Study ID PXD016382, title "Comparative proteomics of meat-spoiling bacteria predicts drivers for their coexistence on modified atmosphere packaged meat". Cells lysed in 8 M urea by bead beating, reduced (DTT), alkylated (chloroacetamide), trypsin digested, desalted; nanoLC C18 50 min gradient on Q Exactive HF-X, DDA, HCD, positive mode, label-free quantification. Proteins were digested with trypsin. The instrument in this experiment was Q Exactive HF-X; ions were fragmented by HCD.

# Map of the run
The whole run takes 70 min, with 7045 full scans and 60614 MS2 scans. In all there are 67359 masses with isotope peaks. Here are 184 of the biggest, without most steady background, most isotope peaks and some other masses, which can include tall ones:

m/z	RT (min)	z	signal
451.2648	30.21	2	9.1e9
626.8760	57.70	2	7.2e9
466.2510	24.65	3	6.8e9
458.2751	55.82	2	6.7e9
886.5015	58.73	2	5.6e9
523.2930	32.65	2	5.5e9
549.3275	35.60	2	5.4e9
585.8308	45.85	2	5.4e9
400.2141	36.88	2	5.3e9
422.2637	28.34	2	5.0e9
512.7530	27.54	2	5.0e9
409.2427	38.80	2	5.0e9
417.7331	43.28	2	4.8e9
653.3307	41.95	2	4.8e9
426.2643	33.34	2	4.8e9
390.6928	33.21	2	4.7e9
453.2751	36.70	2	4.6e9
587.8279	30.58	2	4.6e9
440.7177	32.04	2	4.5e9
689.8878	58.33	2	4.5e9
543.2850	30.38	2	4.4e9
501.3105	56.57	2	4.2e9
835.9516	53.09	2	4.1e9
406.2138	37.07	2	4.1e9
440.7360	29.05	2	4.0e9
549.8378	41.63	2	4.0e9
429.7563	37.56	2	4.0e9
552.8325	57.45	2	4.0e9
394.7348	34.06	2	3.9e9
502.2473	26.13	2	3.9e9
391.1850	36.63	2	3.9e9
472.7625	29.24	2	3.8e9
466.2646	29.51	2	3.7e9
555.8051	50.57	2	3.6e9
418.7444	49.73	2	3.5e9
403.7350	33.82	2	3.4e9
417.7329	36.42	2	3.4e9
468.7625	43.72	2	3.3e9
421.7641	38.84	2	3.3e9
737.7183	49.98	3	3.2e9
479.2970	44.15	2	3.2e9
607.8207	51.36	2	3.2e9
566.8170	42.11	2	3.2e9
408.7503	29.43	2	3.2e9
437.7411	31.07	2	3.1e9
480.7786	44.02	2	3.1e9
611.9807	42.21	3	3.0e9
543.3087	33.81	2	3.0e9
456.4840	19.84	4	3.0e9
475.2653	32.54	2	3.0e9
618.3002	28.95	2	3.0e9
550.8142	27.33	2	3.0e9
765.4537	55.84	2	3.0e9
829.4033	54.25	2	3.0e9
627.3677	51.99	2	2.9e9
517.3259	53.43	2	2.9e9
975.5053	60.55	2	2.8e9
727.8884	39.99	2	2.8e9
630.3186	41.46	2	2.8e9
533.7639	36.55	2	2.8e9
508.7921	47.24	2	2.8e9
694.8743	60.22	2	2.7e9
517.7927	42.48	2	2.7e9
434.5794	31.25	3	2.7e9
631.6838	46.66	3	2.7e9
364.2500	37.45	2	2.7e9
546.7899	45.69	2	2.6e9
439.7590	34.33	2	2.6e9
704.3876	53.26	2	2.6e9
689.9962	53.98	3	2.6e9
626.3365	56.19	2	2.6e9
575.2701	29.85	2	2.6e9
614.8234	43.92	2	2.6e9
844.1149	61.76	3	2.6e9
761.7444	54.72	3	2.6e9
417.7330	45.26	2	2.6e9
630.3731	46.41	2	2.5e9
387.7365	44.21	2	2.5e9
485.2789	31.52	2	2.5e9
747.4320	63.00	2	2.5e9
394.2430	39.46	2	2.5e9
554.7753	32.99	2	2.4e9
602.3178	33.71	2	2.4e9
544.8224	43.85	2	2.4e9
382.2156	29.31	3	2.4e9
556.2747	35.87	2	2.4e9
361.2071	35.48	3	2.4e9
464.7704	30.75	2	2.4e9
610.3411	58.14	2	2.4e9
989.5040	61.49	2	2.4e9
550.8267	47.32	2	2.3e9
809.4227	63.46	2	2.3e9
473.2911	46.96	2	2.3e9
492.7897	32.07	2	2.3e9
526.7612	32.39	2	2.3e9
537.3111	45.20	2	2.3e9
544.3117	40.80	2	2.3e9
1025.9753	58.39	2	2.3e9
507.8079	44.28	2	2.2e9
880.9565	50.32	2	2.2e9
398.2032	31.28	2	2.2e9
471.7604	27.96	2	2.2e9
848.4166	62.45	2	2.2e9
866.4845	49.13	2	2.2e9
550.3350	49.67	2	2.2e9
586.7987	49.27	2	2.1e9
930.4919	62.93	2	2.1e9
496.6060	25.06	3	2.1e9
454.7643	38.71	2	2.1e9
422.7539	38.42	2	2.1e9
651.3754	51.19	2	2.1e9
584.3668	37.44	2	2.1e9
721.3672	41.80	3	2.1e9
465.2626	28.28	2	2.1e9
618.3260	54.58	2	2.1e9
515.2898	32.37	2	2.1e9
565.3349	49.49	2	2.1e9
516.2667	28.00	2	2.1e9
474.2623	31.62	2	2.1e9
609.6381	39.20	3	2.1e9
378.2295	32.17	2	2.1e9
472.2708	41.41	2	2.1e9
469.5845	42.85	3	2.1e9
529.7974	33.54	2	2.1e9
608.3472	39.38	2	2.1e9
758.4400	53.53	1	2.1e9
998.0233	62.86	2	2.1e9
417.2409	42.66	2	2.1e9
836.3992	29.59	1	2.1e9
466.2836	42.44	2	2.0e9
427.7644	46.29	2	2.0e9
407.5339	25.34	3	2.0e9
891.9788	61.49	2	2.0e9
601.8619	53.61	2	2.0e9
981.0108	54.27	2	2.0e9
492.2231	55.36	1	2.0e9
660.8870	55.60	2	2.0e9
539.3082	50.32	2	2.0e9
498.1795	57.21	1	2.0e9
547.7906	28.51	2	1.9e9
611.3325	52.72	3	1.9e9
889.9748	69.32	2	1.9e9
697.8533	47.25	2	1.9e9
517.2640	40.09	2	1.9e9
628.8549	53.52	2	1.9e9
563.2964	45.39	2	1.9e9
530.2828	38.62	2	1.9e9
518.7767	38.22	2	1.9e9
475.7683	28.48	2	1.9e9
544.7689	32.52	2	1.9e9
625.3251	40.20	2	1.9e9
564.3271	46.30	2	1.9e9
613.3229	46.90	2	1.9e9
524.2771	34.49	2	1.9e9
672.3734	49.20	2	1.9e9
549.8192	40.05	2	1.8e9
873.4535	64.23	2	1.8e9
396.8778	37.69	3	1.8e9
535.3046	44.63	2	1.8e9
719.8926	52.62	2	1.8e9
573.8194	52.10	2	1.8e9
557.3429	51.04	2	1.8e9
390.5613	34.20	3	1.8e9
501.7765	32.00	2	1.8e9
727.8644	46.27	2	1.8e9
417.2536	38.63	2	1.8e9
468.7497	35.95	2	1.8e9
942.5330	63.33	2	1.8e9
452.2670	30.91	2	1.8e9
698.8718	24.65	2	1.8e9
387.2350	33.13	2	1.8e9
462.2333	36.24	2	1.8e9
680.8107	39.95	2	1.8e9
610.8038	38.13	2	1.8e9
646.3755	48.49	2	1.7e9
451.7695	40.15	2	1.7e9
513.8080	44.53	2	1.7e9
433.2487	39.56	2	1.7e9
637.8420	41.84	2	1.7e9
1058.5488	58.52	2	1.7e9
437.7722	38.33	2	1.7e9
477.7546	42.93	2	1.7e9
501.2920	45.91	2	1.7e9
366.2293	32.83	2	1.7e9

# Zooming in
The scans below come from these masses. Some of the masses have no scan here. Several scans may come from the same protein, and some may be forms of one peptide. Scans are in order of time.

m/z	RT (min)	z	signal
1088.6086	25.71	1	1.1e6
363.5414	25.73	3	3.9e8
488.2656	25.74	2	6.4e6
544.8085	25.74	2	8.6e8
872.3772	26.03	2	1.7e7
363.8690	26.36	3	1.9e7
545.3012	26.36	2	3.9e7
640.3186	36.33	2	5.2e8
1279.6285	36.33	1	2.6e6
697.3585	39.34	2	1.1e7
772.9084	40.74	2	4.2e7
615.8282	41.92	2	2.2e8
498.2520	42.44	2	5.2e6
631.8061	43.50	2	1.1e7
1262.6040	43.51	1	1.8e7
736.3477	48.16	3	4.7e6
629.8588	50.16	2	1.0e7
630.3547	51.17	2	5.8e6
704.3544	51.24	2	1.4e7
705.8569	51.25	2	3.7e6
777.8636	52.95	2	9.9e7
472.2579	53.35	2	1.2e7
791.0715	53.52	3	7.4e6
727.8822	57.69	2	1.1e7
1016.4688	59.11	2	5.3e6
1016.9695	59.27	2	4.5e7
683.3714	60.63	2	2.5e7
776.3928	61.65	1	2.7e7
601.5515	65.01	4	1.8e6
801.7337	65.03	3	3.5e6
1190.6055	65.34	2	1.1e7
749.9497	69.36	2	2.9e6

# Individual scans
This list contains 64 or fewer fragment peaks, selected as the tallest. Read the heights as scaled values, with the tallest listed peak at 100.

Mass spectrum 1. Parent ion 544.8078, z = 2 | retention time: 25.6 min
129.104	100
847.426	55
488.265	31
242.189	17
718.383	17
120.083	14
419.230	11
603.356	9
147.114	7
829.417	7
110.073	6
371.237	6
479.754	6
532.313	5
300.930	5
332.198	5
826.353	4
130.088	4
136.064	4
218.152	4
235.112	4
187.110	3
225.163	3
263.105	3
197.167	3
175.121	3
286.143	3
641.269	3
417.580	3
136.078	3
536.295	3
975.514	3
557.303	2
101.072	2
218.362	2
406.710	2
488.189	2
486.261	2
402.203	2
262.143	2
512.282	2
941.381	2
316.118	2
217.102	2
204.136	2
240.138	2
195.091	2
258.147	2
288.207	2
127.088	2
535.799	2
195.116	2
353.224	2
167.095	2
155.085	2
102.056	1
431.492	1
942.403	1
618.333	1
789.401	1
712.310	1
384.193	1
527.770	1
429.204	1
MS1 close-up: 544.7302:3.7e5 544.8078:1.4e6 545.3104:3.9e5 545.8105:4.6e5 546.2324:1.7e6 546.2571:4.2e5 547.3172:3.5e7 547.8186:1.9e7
Ions assigned: 147.114 is y(1) +K | 218.152 is y(2) +A | 332.198 is y(3) +N | 419.230 is y(4) +S | 532.313 is y(5) +I | 603.356 is y(6) +A | 718.383 is y(7) +D | 847.426 is y(8) +E | 975.514 is y(9) +K | 488.265 is y(9)++ | 242.189 is b(2) +LK | 371.237 is b(3) +E | 486.261 is b(4) +D | 557.303 is b(5) +A | 129.104 is y(1)-H2O | 130.088 is y(1)-NH3 | 402.203 is y(4)-NH3 | 258.147 is y(5)-NH3++ | 829.417 is y(8)-H2O | 479.754 is y(9)-NH3++ | 225.163 is b(2)-NH3 | 353.224 is b(3)-H2O | 535.799 is prec-H2O++ | 536.295 is prec-NH3++ | 316.118 is int. EDA | 429.204 is int. EDAI | 102.056 is imm E
Best candidate: LKEDAISNAK (confidence 0.99)

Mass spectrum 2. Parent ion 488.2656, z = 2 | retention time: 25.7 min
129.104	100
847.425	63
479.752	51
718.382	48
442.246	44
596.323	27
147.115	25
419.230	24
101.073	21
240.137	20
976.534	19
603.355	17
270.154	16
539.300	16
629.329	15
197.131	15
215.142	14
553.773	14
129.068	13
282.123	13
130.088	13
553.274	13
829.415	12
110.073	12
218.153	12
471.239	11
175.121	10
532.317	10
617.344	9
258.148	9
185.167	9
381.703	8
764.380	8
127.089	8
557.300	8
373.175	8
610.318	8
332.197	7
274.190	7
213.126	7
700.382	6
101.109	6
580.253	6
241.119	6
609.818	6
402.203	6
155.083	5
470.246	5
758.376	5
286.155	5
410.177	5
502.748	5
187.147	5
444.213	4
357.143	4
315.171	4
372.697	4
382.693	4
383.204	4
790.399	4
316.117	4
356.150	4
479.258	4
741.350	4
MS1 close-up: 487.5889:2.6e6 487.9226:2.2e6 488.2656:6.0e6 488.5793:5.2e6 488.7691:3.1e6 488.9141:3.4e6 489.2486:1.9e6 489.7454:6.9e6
Relative to scan 1, the neutral mass is about 113.08 Da lighter. The two peak together, so the shorter may have broken off the longer in the ion source. The peaks in common include scan 1's y(1), y(2), y(3), y(4), y(5), y(6), y(7) and y(8). Moved by the same mass: that scan's b(3) to 258.148 (b(2) here), b(4) to 373.175 (b(3) here), b(5) to 444.213 (b(4) here).
Ions assigned: 147.115 is y(1) +K | 218.153 is y(2) +A | 332.197 is y(3) +N | 419.230 is y(4) +S | 532.317 is y(5) +I | 603.355 is y(6) +A | 718.382 is y(7) +D | 847.425 is y(8) +E | 258.148 is b(2) +KE | 373.175 is b(3) +D | 444.213 is b(4) +A | 557.300 is b(5) +I | 758.376 is b(7) +SN | 829.415 is b(8) +A | 129.104 is y(1)-H2O | 130.088 is y(1)-NH3 | 315.171 is y(3)-NH3 | 402.203 is y(4)-NH3 | 240.137 is b(2)-H2O | 241.119 is b(2)-NH3 | 356.150 is b(3)-NH3 | 741.350 is b(7)-NH3 | 101.109 is a(1) | 479.258 is prec-H2O++ | 479.752 is prec-NH3++ | 316.117 is int. EDA
Best candidate: KEDAISNAK (confidence 0.99)

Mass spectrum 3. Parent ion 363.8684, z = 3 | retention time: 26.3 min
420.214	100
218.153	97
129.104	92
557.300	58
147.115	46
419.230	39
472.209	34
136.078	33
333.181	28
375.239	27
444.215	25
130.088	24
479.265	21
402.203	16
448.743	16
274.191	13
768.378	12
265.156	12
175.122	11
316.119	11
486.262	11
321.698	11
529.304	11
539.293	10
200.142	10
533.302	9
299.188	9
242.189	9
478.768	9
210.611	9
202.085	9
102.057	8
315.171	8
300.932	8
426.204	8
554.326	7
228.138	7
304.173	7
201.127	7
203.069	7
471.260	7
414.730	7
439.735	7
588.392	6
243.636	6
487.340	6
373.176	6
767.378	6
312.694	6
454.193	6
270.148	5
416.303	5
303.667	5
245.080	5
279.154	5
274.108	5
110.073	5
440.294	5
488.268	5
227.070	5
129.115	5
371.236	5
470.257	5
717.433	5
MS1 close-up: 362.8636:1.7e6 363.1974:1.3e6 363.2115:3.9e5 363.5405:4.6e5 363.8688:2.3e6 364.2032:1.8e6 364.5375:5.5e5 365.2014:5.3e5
Compared with scan 1, the neutral mass is about 0.98 Da heavier. Shared peaks include scan 1's b(2), b(3), b(4), b(5), y(1) and y(2). Shifted by that mass: scan 1's y(3) to 333.181, y(4) to 420.214, y(5) to 533.302.
Ions assigned: 147.115 is y(1) +K | 218.153 is y(2) +A | 333.181 is y(3) +N[Deamidated] | 420.214 is y(4) +S | 210.611 is y(4)++ | 533.302 is y(5) +I | 242.189 is b(2) +LK | 371.236 is b(3) +E | 486.262 is b(4) +D | 243.636 is b(4)++ | 557.300 is b(5) +A | 279.154 is b(5)++ | 129.104 is y(1)-H2O | 130.088 is y(1)-NH3 | 200.142 is y(2)-H2O | 201.127 is y(2)-NH3 | 315.171 is y(3)-H2O | 402.203 is y(4)-H2O | 539.293 is b(5)-H2O | 270.148 is b(5)-H2O++ | 529.304 is a(5) | 203.069 is int. SN[Deamidated] | 227.070 is int. ED-H2O | 245.080 is int. ED | 274.108 is int. SN[Deamidated]A | 316.119 is int. EDA | 373.176 is int. KED | 444.215 is int. KEDA | 102.057 is imm E
Best candidate: LKEDAISN[Deamidated]AK (confidence 0.99)

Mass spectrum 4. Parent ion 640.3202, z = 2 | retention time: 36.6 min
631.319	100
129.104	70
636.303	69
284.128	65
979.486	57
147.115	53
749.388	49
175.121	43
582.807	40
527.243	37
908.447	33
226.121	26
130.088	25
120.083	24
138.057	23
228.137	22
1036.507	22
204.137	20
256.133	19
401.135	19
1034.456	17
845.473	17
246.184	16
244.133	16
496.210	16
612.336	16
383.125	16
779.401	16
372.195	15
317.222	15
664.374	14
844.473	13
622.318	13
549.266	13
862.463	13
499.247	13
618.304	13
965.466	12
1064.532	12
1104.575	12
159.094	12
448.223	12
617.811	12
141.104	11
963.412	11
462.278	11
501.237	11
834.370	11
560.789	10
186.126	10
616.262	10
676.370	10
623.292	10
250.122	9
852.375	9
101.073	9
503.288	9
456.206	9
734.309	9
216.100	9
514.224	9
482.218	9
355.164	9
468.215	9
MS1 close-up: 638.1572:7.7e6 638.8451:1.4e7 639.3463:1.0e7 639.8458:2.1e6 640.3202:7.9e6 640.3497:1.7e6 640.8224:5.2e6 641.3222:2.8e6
Ions assigned: 175.121 is y(1) +R | 448.223 is y(4) +ASD | 549.266 is y(5) +T | 636.303 is y(6) +S | 749.388 is y(7) +I | 862.463 is y(8) +L | 1064.532 is y(10) +DS | 216.100 is b(2) +QS | 844.473 is y(8)-H2O | 401.135 is b(4)-NH3 | 514.224 is b(5)-NH3 | 101.073 is a(1) | 631.319 is prec-H2O++
Best candidate: QSDSLISTASDR (confidence 0.99)

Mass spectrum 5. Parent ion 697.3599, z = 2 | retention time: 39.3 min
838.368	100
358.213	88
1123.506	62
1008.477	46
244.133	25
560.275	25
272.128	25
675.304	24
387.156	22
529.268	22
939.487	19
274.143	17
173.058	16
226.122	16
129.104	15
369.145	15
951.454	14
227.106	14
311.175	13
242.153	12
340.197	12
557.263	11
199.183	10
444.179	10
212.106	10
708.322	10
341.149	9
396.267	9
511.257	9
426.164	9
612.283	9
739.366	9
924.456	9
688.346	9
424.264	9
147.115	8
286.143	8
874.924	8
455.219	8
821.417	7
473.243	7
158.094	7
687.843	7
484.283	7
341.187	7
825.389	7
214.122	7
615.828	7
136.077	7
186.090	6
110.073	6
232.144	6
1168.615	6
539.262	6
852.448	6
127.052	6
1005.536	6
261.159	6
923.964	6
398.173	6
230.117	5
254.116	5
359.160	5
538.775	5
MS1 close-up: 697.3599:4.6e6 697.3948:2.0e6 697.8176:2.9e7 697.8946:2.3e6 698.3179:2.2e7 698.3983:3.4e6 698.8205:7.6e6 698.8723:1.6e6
Ions assigned: 147.115 is y(1) +K | 708.322 is y(8) | 1005.536 is y(11) +ALI | 615.828 is y(13)++ +PQ | 129.104 is y(1)-H2O | 274.143 is y(3)-NH3 | 688.346 is prec-H2O++ | 136.077 is imm Y
Best candidate: YPQALISGDTGSGK (confidence 0.90)

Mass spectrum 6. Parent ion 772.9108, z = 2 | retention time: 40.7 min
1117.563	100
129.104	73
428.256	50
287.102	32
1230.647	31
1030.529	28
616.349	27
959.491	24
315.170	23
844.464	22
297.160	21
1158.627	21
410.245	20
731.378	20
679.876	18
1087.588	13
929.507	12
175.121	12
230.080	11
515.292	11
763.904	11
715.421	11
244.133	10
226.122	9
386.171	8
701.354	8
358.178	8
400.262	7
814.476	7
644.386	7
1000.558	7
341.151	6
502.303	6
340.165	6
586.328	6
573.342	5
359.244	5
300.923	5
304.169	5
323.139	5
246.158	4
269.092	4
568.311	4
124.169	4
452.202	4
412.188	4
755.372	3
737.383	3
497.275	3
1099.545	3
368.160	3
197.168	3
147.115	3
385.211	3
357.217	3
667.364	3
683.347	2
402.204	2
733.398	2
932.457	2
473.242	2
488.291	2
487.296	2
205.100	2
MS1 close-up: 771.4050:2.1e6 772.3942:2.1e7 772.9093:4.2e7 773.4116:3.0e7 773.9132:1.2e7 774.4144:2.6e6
Ions assigned: 175.121 is y(1) +R | 246.158 is y(2) +A | 359.244 is y(3) +L | 488.291 is y(4) +E | 616.349 is y(6) +GA | 731.378 is y(7) +D | 844.464 is y(8) +I | 959.491 is y(9) +D | 1030.529 is y(10) +A | 1117.563 is y(11) +S | 1230.647 is y(12) +I | 679.876 is y(13)++ +K | 315.170 is b(3) +ADK | 428.256 is b(4) +I | 515.292 is b(5) +S | 586.328 is b(6) +A | 701.354 is b(7) +D | 1099.545 is y(11)-H2O | 297.160 is b(3)-H2O | 410.245 is b(4)-H2O | 497.275 is b(5)-H2O | 568.311 is b(6)-H2O | 683.347 is b(7)-H2O | 400.262 is a(4) | 487.296 is a(5) | 763.904 is prec-H2O++ | 244.133 is int. DK | 357.217 is int. DKI | 385.211 is int. AELA
Best candidate: ADKISADIDGAELAR (confidence 0.50); else ADKISADIDGAEIAR (confidence 0.50)
The sequence fits with Ile and with Leu.

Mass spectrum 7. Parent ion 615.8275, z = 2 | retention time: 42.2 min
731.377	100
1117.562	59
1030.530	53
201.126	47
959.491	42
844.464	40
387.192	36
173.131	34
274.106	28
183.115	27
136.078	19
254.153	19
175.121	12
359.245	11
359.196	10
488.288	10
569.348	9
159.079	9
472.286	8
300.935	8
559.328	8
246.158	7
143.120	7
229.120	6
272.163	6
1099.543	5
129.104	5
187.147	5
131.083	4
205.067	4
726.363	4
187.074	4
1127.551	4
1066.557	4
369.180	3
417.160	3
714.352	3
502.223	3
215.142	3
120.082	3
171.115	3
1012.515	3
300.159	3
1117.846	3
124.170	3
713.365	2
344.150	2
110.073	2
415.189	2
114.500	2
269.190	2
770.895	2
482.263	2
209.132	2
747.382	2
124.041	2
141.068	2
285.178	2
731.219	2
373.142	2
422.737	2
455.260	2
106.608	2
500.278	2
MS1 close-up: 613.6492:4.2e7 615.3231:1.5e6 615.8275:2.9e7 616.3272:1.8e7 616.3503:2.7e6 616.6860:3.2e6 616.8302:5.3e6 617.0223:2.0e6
Ions assigned: 175.121 is y(1) +R | 246.158 is y(2) +A | 359.245 is y(3) +L | 488.288 is y(4) +E | 559.328 is y(5) +A | 731.377 is y(7) +DG | 844.464 is y(8) +I | 422.737 is y(8)++ | 959.491 is y(9) +D | 1030.530 is y(10) +A | 1117.562 is y(11) +S | 201.126 is b(2) +IS | 272.163 is b(3) +A | 387.192 is b(4) +D | 500.278 is b(5) +I | 713.365 is y(7)-H2O | 714.352 is y(7)-NH3 | 1012.515 is y(10)-H2O | 1099.543 is y(11)-H2O | 183.115 is b(2)-H2O | 254.153 is b(3)-H2O | 369.180 is b(4)-H2O | 482.263 is b(5)-H2O | 173.131 is a(2) | 359.196 is a(4) | 472.286 is a(5) | 131.083 is int. SA-CO | 141.068 is int. SA-H2O | 159.079 is int. SA | 187.074 is int. AD | 229.120 is int. DI | 274.106 is int. SAD | 300.159 is int. ADI | 344.150 is int. DID | 373.142 is int. DGAE | 415.189 is int. ADID
Best candidate: ISADIDGAELAR (confidence 0.50); else ISADIDGAEIAR (confidence 0.50)
The sequence fits with Ile and with Leu.

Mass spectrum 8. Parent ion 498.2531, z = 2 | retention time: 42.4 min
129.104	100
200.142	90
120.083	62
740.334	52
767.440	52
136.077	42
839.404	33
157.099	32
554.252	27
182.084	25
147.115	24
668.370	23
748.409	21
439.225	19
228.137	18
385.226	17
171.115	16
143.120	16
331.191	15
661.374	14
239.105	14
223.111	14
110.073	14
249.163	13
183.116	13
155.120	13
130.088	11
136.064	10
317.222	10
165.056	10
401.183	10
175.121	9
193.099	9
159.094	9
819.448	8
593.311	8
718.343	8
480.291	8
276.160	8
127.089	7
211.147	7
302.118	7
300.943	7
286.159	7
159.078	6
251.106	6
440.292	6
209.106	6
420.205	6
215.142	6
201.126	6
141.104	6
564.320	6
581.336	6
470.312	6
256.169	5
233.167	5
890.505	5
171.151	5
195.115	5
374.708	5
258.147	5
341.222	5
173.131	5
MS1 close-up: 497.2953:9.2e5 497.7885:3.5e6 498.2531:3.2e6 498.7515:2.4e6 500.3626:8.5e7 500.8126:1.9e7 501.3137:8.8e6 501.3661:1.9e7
Ions assigned: 147.115 is y(1) +K | 276.160 is y(2) +E | 439.225 is y(3) +Y | 554.252 is y(4) +D | 740.334 is y(5) +W | 839.404 is y(6) +V | 420.205 is y(6)++ | 157.099 is b(2) +GV | 256.169 is b(3) +V | 130.088 is y(1)-NH3 | 258.147 is y(2)-H2O | 129.104 is a(2) | 385.226 is int. VVW | 136.077 is imm Y | 159.094 is imm W
Best candidate: GVVWDYEK (confidence 0.99)

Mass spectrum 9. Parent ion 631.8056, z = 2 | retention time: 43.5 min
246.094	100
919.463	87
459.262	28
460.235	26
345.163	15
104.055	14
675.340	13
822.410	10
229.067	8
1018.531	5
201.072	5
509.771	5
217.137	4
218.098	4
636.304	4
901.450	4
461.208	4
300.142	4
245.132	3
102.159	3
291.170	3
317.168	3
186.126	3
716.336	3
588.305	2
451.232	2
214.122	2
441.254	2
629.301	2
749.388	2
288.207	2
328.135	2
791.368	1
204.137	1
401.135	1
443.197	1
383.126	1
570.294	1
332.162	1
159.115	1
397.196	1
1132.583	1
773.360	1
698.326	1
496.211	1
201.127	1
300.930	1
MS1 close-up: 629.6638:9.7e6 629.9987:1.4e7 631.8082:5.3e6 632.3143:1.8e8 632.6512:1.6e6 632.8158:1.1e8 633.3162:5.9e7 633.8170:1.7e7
Ions assigned: 636.304 is y(6) | 749.388 is y(7) +I | 401.135 is b(4) | 383.126 is b(4)-H2O | 496.211 is b(5)-H2O
Best candidate: [Gln->pyro-Glu]-QSDSLISTASDR (confidence 0.90)

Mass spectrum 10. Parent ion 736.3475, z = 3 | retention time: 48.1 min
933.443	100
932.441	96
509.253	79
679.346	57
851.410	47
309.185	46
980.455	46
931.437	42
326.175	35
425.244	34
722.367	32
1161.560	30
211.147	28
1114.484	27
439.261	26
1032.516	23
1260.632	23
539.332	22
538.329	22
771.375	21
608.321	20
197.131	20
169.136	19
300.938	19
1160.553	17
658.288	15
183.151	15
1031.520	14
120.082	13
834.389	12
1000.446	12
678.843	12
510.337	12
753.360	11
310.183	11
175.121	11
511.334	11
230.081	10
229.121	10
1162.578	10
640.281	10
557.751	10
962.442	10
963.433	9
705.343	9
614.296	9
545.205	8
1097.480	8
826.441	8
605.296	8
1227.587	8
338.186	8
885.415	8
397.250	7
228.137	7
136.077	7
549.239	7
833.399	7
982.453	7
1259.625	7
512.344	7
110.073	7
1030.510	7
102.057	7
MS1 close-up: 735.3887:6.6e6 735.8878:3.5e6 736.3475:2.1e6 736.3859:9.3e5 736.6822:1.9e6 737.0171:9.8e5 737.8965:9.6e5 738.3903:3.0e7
Ions assigned: 175.121 is y(1) +R | 338.186 is y(2) +Y | 509.253 is y(4) +GN | 608.321 is y(5) +V | 722.367 is y(6) +N | 851.410 is y(7) +E | 980.455 is y(8) +E | 545.205 is b(4) | 658.288 is b(5) +L | 771.375 is b(6) +L | 885.415 is b(7) +N | 1000.446 is b(8) +D | 1114.484 is b(9) +N | 557.751 is b(9)++ | 1227.587 is b(10) +L | 614.296 is b(10)++ | 705.343 is y(6)-NH3 | 833.399 is y(7)-H2O | 834.389 is y(7)-NH3 | 962.442 is y(8)-H2O | 963.433 is y(8)-NH3 | 640.281 is b(5)-H2O | 753.360 is b(6)-H2O | 549.239 is b(9)-NH3++ | 102.057 is a(1) | 110.073 is imm H | 136.077 is imm Y
Best candidate: EYHDLLNDNLEENVGNYR (confidence 0.99)

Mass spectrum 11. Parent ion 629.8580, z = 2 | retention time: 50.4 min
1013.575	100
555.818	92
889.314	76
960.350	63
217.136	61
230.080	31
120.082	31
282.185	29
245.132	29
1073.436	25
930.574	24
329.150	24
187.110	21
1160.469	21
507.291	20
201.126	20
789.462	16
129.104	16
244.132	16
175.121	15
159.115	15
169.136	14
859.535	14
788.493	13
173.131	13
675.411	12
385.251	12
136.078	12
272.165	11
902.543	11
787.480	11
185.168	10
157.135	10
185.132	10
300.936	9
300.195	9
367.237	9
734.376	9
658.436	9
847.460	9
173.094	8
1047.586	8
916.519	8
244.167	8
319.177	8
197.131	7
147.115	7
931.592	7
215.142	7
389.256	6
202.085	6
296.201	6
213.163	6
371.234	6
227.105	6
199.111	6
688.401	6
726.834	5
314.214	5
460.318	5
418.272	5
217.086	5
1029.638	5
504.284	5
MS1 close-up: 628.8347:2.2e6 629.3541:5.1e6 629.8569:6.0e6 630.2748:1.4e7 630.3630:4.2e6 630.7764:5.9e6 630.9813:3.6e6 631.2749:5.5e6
Ions assigned: 147.115 is y(1) +K | 418.272 is y(4) +IAS | 675.411 is y(7) +SVA | 788.493 is y(8) +L | 859.535 is y(9) +A | 930.574 is y(10) +A | 1029.638 is y(11) +V | 230.080 is b(2) +ND | 329.150 is b(3) +V | 129.104 is y(1)-H2O | 202.085 is a(2)
Best candidate: NDVAALSVAIASK (confidence 0.90)
Further peaks fit a co-eluting peptide: FPPEEALTVVR (2+), giving 175.121 is y(1) | 245.132 is b(2) | 658.436 is y(6) | 787.480 is y(7) | 916.519 is y(8) | 1013.575 is y(9)

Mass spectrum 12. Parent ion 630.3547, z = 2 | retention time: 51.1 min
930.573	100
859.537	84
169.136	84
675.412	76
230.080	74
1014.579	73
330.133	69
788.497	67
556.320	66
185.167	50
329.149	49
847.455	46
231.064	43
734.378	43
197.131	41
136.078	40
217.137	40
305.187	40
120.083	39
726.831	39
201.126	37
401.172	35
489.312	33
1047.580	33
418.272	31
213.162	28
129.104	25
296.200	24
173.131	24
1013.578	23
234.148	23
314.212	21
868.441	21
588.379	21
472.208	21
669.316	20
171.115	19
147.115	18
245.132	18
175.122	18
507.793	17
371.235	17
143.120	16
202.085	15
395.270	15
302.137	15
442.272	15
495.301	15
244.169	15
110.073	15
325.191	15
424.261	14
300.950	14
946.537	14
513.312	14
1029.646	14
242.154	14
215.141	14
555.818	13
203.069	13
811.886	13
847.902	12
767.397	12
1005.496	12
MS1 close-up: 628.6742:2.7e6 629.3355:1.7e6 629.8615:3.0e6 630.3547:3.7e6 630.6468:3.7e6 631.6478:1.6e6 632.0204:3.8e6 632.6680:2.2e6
Against scan 11, this peptide measures about 0.99 Da heavier. Shared peaks include that scan's y(1), y(4), y(7), y(8), y(9), y(10) and y(11).
Ions assigned: 147.115 is y(1) +K | 234.148 is y(2) +S | 305.187 is y(3) +A | 418.272 is y(4) +I | 489.312 is y(5) +A | 588.379 is y(6) +V | 675.412 is y(7) +S | 788.497 is y(8) +L | 859.537 is y(9) +A | 930.573 is y(10) +A | 1029.646 is y(11) +V | 231.064 is b(2) +N[Deamidated]D | 330.133 is b(3) +V | 401.172 is b(4) +A | 472.208 is b(5) +A | 129.104 is y(1)-H2O | 203.069 is a(2) | 302.137 is a(3) | 242.154 is int. VAA | 371.235 is int. ALSV
Best candidate: N[Deamidated]DVAALSVAIASK (confidence 0.95)

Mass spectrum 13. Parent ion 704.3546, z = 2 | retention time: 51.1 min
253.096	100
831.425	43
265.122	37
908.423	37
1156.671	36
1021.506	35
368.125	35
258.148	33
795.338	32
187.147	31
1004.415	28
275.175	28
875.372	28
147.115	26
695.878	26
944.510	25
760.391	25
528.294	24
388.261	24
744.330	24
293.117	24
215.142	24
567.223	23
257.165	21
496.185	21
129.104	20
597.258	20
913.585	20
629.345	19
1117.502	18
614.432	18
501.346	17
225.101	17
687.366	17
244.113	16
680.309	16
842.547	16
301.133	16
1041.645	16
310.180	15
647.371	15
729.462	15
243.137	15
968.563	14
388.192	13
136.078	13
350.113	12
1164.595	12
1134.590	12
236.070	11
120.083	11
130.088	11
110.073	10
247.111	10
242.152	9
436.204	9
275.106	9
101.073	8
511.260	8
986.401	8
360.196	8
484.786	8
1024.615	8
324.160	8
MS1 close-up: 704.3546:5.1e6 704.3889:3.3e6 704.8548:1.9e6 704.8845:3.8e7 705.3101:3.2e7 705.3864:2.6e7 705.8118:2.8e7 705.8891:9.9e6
Ions assigned: 528.294 is y(5) | 629.345 is y(6) +T | 760.391 is y(7) +M | 831.425 is y(8) +A | 944.510 is y(9) +L | 1164.595 is y(11) +GY | 244.113 is b(2) +GW | 301.133 is b(3) +G | 101.073 is imm Q | 136.078 is imm Y
Best candidate: GWGYLAMTPGQAR (confidence 0.99)
Further peaks fit a co-eluting peptide: DHDQAIDILLQK (2+), giving 147.115 is y(1) | 253.096 is b(2) | 275.175 is y(2) | 368.125 is b(3) | 388.261 is y(3) | 496.185 is b(4) | 501.346 is y(4) | 567.223 is b(5) | 614.432 is y(5) | 680.309 is b(6) | 729.462 is y(6) | 795.338 is b(7) | 842.547 is y(7) | 908.423 is b(8) | 913.585 is y(8) | 1021.506 is b(9) | 1041.645 is y(9) | 1134.590 is b(10) | 1156.671 is y(10)

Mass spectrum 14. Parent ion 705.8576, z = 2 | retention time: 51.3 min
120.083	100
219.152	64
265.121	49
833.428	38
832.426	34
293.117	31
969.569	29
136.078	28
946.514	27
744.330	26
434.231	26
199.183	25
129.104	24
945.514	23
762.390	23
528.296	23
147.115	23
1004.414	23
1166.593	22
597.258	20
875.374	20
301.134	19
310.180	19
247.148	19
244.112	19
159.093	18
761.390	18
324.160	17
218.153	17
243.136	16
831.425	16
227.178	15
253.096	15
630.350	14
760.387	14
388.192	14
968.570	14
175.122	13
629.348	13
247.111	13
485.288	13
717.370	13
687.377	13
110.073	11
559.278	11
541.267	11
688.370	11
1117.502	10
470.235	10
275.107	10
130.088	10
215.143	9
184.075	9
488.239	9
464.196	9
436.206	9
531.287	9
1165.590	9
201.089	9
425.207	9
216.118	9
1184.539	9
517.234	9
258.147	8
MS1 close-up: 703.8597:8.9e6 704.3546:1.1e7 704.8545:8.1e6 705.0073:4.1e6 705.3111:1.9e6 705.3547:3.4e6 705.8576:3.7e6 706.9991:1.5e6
Ions assigned: 175.122 is y(1) +R | 528.296 is y(5) | 629.348 is y(6) +T | 760.387 is y(7) +M | 831.425 is y(8) +A | 244.112 is b(2) +GW | 301.134 is b(3) +G | 464.196 is b(4) +Y | 559.278 is b(5)-H2O | 216.118 is a(2) | 436.206 is a(4) | 136.078 is imm Y | 159.093 is imm W | 630.350 is y(6) isotope | 761.390 is y(7) isotope | 762.390 is y(7) 2nd isotope | 832.426 is y(8) isotope | 833.428 is y(8) 2nd isotope
Best candidate: GWGYLAMTPGQAR as its M+3 isotope (confidence 0.90)

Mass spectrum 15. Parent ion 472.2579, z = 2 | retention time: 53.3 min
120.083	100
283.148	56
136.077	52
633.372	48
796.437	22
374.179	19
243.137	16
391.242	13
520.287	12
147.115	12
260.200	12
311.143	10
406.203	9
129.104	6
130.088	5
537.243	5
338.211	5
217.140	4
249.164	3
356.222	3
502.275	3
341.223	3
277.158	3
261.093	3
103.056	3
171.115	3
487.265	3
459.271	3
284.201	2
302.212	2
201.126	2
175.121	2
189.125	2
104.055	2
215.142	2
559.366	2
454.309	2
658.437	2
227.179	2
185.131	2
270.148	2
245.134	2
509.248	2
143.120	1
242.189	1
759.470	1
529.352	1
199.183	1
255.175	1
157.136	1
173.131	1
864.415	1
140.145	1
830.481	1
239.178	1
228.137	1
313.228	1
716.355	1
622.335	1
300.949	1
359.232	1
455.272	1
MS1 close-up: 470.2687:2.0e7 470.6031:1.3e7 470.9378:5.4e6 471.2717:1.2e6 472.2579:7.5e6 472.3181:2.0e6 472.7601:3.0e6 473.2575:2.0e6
Ions assigned: 147.115 is y(1) +K | 260.200 is y(2) +I | 391.242 is y(3) +M | 520.287 is y(4) +E | 633.372 is y(5) +L | 796.437 is y(6) +Y | 311.143 is b(2) +FY | 129.104 is y(1)-H2O | 130.088 is y(1)-NH3 | 242.189 is y(2)-H2O | 502.275 is y(4)-H2O | 283.148 is a(2) | 215.142 is int. LE-CO | 217.140 is int. MI-CO | 243.137 is int. LE | 245.134 is int. MI | 249.164 is int. YL-CO | 261.093 is int. EM | 277.158 is int. YL | 374.179 is int. LEM | 406.203 is int. YLE | 487.265 is int. LEMI | 537.243 is int. YLEM | 104.055 is imm M | 120.083 is imm F | 136.077 is imm Y
Best candidate: FYLEMIK (confidence 0.99)

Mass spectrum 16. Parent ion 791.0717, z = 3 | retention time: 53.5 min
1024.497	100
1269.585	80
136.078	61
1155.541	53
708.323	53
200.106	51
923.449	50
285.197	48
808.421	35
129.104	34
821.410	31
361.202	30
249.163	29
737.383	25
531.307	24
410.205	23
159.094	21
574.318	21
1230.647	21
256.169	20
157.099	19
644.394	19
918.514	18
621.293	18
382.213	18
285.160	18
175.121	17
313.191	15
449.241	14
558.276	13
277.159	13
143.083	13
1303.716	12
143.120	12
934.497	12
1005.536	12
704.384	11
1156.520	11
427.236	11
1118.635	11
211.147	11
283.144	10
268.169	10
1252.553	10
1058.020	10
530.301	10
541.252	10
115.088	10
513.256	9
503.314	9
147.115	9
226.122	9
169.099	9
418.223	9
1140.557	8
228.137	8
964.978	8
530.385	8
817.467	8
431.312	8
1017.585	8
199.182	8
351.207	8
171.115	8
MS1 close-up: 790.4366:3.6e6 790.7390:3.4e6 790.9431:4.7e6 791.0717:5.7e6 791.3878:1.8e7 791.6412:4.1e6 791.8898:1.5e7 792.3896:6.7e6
Ions assigned: 147.115 is y(1) +K | 449.241 is y(5) | 621.293 is y(7) +GD | 708.323 is y(8) +S | 821.410 is y(9) +I | 934.497 is y(10) +L | 1005.536 is y(11) +A | 1230.647 is y(13) +PQ | 964.978 is y(18)++ | 1058.020 is y(19)++ +W | 157.099 is b(2) +GV | 256.169 is b(3) +V | 1140.557 is b(9) | 129.104 is a(2) | 313.191 is int. QAL | 136.078 is imm Y | 159.094 is imm W
Best candidate: GVVWDYEKYPQALISGDTGSGK as its M+1 isotope (confidence 0.99)

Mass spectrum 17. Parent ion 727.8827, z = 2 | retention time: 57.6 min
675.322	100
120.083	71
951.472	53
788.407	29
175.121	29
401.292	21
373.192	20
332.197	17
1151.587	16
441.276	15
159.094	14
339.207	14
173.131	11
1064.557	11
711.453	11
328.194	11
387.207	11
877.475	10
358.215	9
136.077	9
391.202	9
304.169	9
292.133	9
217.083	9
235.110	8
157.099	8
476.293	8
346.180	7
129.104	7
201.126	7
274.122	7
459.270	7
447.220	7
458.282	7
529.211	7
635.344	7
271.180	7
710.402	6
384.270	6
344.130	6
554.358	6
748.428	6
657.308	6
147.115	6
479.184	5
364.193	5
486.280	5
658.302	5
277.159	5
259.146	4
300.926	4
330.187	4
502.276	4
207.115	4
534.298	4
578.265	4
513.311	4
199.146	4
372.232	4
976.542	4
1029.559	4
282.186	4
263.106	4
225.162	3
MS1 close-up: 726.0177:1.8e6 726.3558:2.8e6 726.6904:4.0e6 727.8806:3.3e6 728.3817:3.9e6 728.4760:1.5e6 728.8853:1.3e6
Ions assigned: 147.115 is y(1) +K | 332.197 is y(3) +GQ | 447.220 is y(4) +D | 578.265 is y(5) +M | 675.322 is y(6) +P | 788.407 is y(7) +L | 951.472 is y(8) +Y | 1064.557 is y(9) +I | 1151.587 is y(10) +S | 157.099 is b(2) +VG | 304.169 is b(3) +F | 391.202 is b(4) +S | 657.308 is y(6)-H2O | 373.192 is b(4)-H2O | 486.280 is b(5)-H2O | 129.104 is a(2) | 173.131 is int. SI-CO | 201.126 is int. SI | 207.115 is int. FS-CO | 235.110 is int. FS | 274.122 is int. GFS-H2O | 277.159 is int. IY | 292.133 is int. GFS | 344.130 is int. PMD | 346.180 is int. SIY-H2O | 364.193 is int. SIY | 529.211 is int. PMDGQ | 120.083 is imm F | 136.077 is imm Y
Best candidate: VGFSIYLPMDGQK (confidence 0.99)

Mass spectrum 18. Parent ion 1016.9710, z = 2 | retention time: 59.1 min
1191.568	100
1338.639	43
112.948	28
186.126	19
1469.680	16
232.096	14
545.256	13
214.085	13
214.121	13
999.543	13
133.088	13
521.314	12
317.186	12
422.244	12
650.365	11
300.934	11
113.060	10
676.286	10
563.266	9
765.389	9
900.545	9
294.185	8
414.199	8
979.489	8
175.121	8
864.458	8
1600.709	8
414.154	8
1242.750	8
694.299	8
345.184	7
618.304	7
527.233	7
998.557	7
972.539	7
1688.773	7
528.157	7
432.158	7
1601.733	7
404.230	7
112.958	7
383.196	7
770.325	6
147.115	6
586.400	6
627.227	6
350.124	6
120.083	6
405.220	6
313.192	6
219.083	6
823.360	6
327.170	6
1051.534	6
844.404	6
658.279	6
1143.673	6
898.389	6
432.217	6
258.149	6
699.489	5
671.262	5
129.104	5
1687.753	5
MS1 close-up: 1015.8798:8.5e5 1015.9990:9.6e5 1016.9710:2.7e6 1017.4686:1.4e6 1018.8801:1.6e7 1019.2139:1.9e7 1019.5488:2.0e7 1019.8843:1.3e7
Ions assigned: 147.115 is y(1) +K | 294.185 is y(2) +F | 422.244 is y(3) +Q | 521.314 is y(4) +V | 650.365 is y(5) +E | 765.389 is y(6) +D | 864.458 is y(7) +V | 979.489 is y(8) +D | 1191.568 is y(10) +PD | 1338.639 is y(11) +F | 1469.680 is y(12) +M | 1600.709 is y(13) +M | 1687.753 is y(14) +S | 232.096 is b(3) +SSG | 345.184 is b(4) +L | 432.217 is b(5) +S | 694.299 is b(7) +MM | 129.104 is y(1)-H2O | 405.220 is y(3)-NH3 | 214.085 is b(3)-H2O | 327.170 is b(4)-H2O | 414.199 is b(5)-H2O | 676.286 is b(7)-H2O | 823.360 is b(8)-H2O | 317.186 is a(4) | 219.083 is int. SM | 258.149 is int. SGL | 350.124 is int. SMM | 671.262 is int. PDDVDE | 120.083 is imm F
Best candidate: SSGLSMMFPDDVDEVQFK as its M+1 isotope (confidence 0.99)

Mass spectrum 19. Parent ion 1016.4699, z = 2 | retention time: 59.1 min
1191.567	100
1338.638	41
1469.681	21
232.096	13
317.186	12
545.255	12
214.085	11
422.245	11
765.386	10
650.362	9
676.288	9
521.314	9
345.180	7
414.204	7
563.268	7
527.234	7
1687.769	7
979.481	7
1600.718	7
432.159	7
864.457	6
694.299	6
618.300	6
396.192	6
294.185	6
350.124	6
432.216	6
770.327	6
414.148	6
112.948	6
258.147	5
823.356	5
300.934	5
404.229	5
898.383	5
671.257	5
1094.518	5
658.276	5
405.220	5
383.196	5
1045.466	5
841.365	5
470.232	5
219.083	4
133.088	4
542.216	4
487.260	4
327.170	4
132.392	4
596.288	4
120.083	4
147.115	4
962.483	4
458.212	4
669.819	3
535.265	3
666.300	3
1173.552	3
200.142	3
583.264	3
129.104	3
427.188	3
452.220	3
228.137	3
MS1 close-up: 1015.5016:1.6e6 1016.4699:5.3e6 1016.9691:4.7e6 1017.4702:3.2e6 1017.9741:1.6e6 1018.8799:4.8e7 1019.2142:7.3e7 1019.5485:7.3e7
Ions assigned: 147.115 is y(1) +K | 294.185 is y(2) +F | 422.245 is y(3) +Q | 521.314 is y(4) +V | 650.362 is y(5) +E | 765.386 is y(6) +D | 864.457 is y(7) +V | 979.481 is y(8) +D | 1094.518 is y(9) +D | 1191.567 is y(10) +P | 596.288 is y(10)++ | 1338.638 is y(11) +F | 669.819 is y(11)++ | 1469.681 is y(12) +M | 1600.718 is y(13) +M | 1687.769 is y(14) +S | 232.096 is b(3) +SSG | 345.180 is b(4) +L | 432.216 is b(5) +S | 694.299 is b(7) +MM | 841.365 is b(8) +F | 129.104 is y(1)-H2O | 405.220 is y(3)-NH3 | 1173.552 is y(10)-H2O | 214.085 is b(3)-H2O | 327.170 is b(4)-H2O | 414.204 is b(5)-H2O | 676.288 is b(7)-H2O | 823.356 is b(8)-H2O | 317.186 is a(4) | 666.300 is a(7) | 200.142 is int. VQ-CO | 219.083 is int. SM | 228.137 is int. VQ | 258.147 is int. SGL | 350.124 is int. SMM | 427.188 is int. PDDV | 542.216 is int. PDDVD | 671.257 is int. PDDVDE | 120.083 is imm F
Best candidate: SSGLSMMFPDDVDEVQFK (confidence 0.99)

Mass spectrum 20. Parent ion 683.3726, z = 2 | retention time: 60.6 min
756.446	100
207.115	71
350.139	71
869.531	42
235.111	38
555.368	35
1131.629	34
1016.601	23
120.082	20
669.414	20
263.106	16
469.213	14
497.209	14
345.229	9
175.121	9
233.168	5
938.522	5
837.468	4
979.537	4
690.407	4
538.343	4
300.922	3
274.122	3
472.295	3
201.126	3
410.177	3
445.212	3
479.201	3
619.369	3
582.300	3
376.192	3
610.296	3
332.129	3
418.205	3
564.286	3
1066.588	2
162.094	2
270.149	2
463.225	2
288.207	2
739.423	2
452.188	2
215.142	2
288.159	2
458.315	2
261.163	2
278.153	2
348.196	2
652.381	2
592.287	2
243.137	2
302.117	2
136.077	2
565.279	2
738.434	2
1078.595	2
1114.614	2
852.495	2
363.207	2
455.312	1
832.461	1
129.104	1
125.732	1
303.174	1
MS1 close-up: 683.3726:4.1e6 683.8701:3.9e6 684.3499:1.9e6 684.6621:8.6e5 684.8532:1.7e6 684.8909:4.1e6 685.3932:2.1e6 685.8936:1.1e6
Ions assigned: 175.121 is y(1) +R | 288.207 is y(2) +L | 345.229 is y(3) +G | 458.315 is y(4) +L | 555.368 is y(5) +P | 669.414 is y(6) +N | 756.446 is y(7) +S | 869.531 is y(8) +I | 1016.601 is y(9) +F | 1131.629 is y(10) +D | 235.111 is b(2) +SF | 350.139 is b(3) +D | 497.209 is b(4) +F | 610.296 is b(5) +I | 538.343 is y(5)-NH3 | 652.381 is y(6)-NH3 | 738.434 is y(7)-H2O | 739.423 is y(7)-NH3 | 332.129 is b(3)-H2O | 479.201 is b(4)-H2O | 592.287 is b(5)-H2O | 207.115 is a(2) | 469.213 is a(4) | 582.300 is a(5) | 201.126 is int. IS | 233.168 is int. FI-CO | 261.163 is int. FI | 263.106 is int. FD | 348.196 is int. FIS | 376.192 is int. DFI | 410.177 is int. FDF | 463.225 is int. DFIS | 120.082 is imm F
Best candidate: SFDFISNPLGLR (confidence 0.99)

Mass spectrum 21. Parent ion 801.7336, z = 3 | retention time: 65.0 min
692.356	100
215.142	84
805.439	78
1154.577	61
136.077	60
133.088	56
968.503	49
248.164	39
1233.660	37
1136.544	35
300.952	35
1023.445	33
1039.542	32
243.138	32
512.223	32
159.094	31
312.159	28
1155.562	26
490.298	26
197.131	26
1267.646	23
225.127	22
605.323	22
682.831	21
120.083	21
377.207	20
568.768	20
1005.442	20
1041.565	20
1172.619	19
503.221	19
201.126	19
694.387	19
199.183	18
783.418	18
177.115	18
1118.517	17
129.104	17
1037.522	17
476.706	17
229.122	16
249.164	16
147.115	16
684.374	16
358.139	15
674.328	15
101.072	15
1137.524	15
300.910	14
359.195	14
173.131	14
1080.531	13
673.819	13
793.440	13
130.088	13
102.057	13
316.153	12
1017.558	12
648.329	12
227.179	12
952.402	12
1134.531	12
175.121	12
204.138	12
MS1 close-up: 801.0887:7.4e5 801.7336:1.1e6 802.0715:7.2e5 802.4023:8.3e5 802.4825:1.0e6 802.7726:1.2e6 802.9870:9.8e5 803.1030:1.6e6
Ions assigned: 147.115 is y(1) +K | 248.164 is y(2) +T | 377.207 is y(3) +E | 490.298 is y(4) +L | 605.323 is y(5) +D | 692.356 is y(6) +S | 805.439 is y(7) +I | 968.503 is y(8) +Y | 1039.542 is y(9) +A | 1154.577 is y(10) +D | 1267.646 is y(11) +I | 1037.522 is y(18)++ | 243.138 is b(2) +EL | 952.402 is b(8) | 1023.445 is b(9) +A | 1136.544 is b(10) +L | 129.104 is y(1)-H2O | 130.088 is y(1)-NH3 | 359.195 is y(3)-H2O | 225.127 is b(2)-H2O | 312.159 is b(3)-H2O | 1005.442 is b(9)-H2O | 1118.517 is b(10)-H2O | 102.057 is a(1) | 215.142 is a(2) | 173.131 is int. LS-CO | 199.183 is int. LI-CO | 201.126 is int. LS | 227.179 is int. LI | 229.122 is int. ID | 316.153 is int. ISD | 101.072 is imm Q | 136.077 is imm Y
Best candidate: ELSLNDQQALIDAYISDLETK + an aluminium ion in place of three protons (+23.958 Da) (site open) (confidence 0.90)

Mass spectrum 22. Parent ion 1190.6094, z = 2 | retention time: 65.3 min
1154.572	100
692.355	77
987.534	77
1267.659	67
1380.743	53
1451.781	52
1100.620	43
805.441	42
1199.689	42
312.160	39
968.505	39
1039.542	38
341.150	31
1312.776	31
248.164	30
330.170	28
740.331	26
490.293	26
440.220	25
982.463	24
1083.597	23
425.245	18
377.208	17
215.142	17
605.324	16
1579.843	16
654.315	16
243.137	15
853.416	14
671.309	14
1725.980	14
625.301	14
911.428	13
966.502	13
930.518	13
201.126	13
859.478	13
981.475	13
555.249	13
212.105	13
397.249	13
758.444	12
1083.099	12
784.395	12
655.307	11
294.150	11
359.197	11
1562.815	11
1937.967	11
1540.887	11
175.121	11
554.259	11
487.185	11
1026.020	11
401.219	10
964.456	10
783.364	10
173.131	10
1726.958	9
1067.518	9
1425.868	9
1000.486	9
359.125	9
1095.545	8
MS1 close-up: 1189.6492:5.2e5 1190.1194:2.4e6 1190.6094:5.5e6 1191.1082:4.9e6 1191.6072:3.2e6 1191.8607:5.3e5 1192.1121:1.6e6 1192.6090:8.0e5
Ions assigned: 248.164 is y(2) +TK | 377.208 is y(3) +E | 490.293 is y(4) +L | 605.324 is y(5) +D | 692.355 is y(6) +S | 805.441 is y(7) +I | 968.505 is y(8) +Y | 1039.542 is y(9) +A | 1154.572 is y(10) +D | 1267.659 is y(11) +I | 1380.743 is y(12) +L | 1451.781 is y(13) +A | 1579.843 is y(14) +Q | 1937.967 is y(17) +N[Deamidated]DQ | 1026.020 is y(18)++ +L | 243.137 is b(2) +EL | 330.170 is b(3) +S | 359.197 is y(3)-H2O | 1562.815 is y(14)-NH3 | 312.160 is b(3)-H2O | 425.245 is b(4)-H2O | 655.307 is b(6)-H2O | 783.364 is b(7)-H2O | 911.428 is b(8)-H2O | 982.463 is b(9)-H2O | 1095.545 is b(10)-H2O | 215.142 is a(2) | 173.131 is int. LS-CO | 201.126 is int. LS | 359.125 is int. N[Deamidated]DQ | 487.185 is int. N[Deamidated]DQQ
Best candidate: ELSLN[Deamidated]DQQALIDAYISDLETK (confidence 0.50); else ELSLNDQ[Deamidated]QALIDAYISDLETK (confidence 0.45)
The fragments leave the site open.

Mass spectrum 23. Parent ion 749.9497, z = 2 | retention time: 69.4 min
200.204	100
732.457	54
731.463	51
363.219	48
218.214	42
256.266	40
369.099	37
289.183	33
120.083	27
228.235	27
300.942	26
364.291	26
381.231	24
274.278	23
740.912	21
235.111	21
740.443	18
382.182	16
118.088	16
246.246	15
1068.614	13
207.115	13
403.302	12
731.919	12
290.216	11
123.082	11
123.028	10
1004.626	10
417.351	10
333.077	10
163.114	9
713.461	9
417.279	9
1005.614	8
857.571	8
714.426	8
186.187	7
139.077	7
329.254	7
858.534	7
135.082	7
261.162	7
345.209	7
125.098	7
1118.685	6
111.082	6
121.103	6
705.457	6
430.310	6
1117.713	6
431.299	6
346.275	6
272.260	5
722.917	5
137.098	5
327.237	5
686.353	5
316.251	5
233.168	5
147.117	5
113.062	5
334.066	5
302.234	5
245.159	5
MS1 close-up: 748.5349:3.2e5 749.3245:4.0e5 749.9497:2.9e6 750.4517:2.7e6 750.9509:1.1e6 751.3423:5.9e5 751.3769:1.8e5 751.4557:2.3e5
Ions assigned: 147.117 is y(1) +K | 430.310 is y(4) +GLI | 1004.626 is y(9) | 1117.713 is y(10) +L | 235.111 is b(2) +SF | 382.182 is b(3) +F | 207.115 is a(2) | 120.083 is imm F
Best candidate: SFFLFSLLNGLIK (confidence 0.50)

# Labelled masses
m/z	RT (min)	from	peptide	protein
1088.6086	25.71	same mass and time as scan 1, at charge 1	LKEDAISNAK	atpF
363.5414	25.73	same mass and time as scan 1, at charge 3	LKEDAISNAK	atpF
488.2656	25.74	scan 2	KEDAISNAK	atpF
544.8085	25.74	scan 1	LKEDAISNAK	atpF
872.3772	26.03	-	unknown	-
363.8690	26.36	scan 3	LKEDAISN[Deamidated]AK	atpF
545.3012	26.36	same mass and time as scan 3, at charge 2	LKEDAISN[Deamidated]AK	atpF
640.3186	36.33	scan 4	QSDSLISTASDR	atpF
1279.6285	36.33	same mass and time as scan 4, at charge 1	QSDSLISTASDR	atpF
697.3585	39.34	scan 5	YPQALISGDTGSGK	tadA
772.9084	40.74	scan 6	ADKISADIDGAELAR (I or L uncertain)	atpF
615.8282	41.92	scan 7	ISADIDGAELAR (I or L uncertain)	atpF
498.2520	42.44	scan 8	GVVWDYEK	tadA
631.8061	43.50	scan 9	[Gln->pyro-Glu]-QSDSLISTASDR	atpF
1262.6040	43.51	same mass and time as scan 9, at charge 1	[Gln->pyro-Glu]-QSDSLISTASDR	atpF
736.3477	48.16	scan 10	EYHDLLNDNLEENVGNYR	tadA
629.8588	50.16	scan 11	NDVAALSVAIASK	atpF
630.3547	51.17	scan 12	N[Deamidated]DVAALSVAIASK	atpF
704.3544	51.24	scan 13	GWGYLAMTPGQAR	tadA
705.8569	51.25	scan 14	GWGYLAMTPGQAR as its M+3 isotope	tadA
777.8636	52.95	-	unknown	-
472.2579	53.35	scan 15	FYLEMIK	tadA
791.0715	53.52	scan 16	GVVWDYEKYPQALISGDTGSGK as its M+1 isotope	tadA
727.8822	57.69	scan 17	VGFSIYLPMDGQK	tadA
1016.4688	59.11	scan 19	SSGLSMMFPDDVDEVQFK	tadA
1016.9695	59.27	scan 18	SSGLSMMFPDDVDEVQFK as its M+1 isotope	tadA
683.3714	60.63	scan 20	SFDFISNPLGLR	tadA
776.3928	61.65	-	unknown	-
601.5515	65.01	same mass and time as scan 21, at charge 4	ELSLNDQQALIDAYISDLETK with an aluminium ion in place of three protons (+23.958 Da) (unlocalised)	atpF
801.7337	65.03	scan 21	ELSLNDQQALIDAYISDLETK, carrying an aluminium ion in place of three protons (+23.958 Da) at an undetermined site	atpF
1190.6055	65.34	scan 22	ELSLN[Deamidated]DQQALIDAYISDLETK (site uncertain)	atpF
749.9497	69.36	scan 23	SFFLFSLLNGLIK (uncertain)	tadA, if the peptide is right

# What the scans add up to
- Scans 1, 2, 3, 4, 6, 7, 9, 11, 12, 21 and 22: 7 peptides of ATP synthase subunit b (atpF, A0A9Q3SXV8). These scans cover residues 47-61, 96-107, 122-144 and 149-169 of its 169 residues.
- Scans 5, 8, 10, 13, 14, 15, 16, 17, 18, 19 and 20: 9 peptides of Flp pilus assembly complex ATPase component TadA (tadA, A0A9Q3SUE4). These scans cover residues 19-31, 64-75, 93-114, 169-175, 179-196, 274-291 and 299-311 of its 362 residues. Scan 23 may belong here too.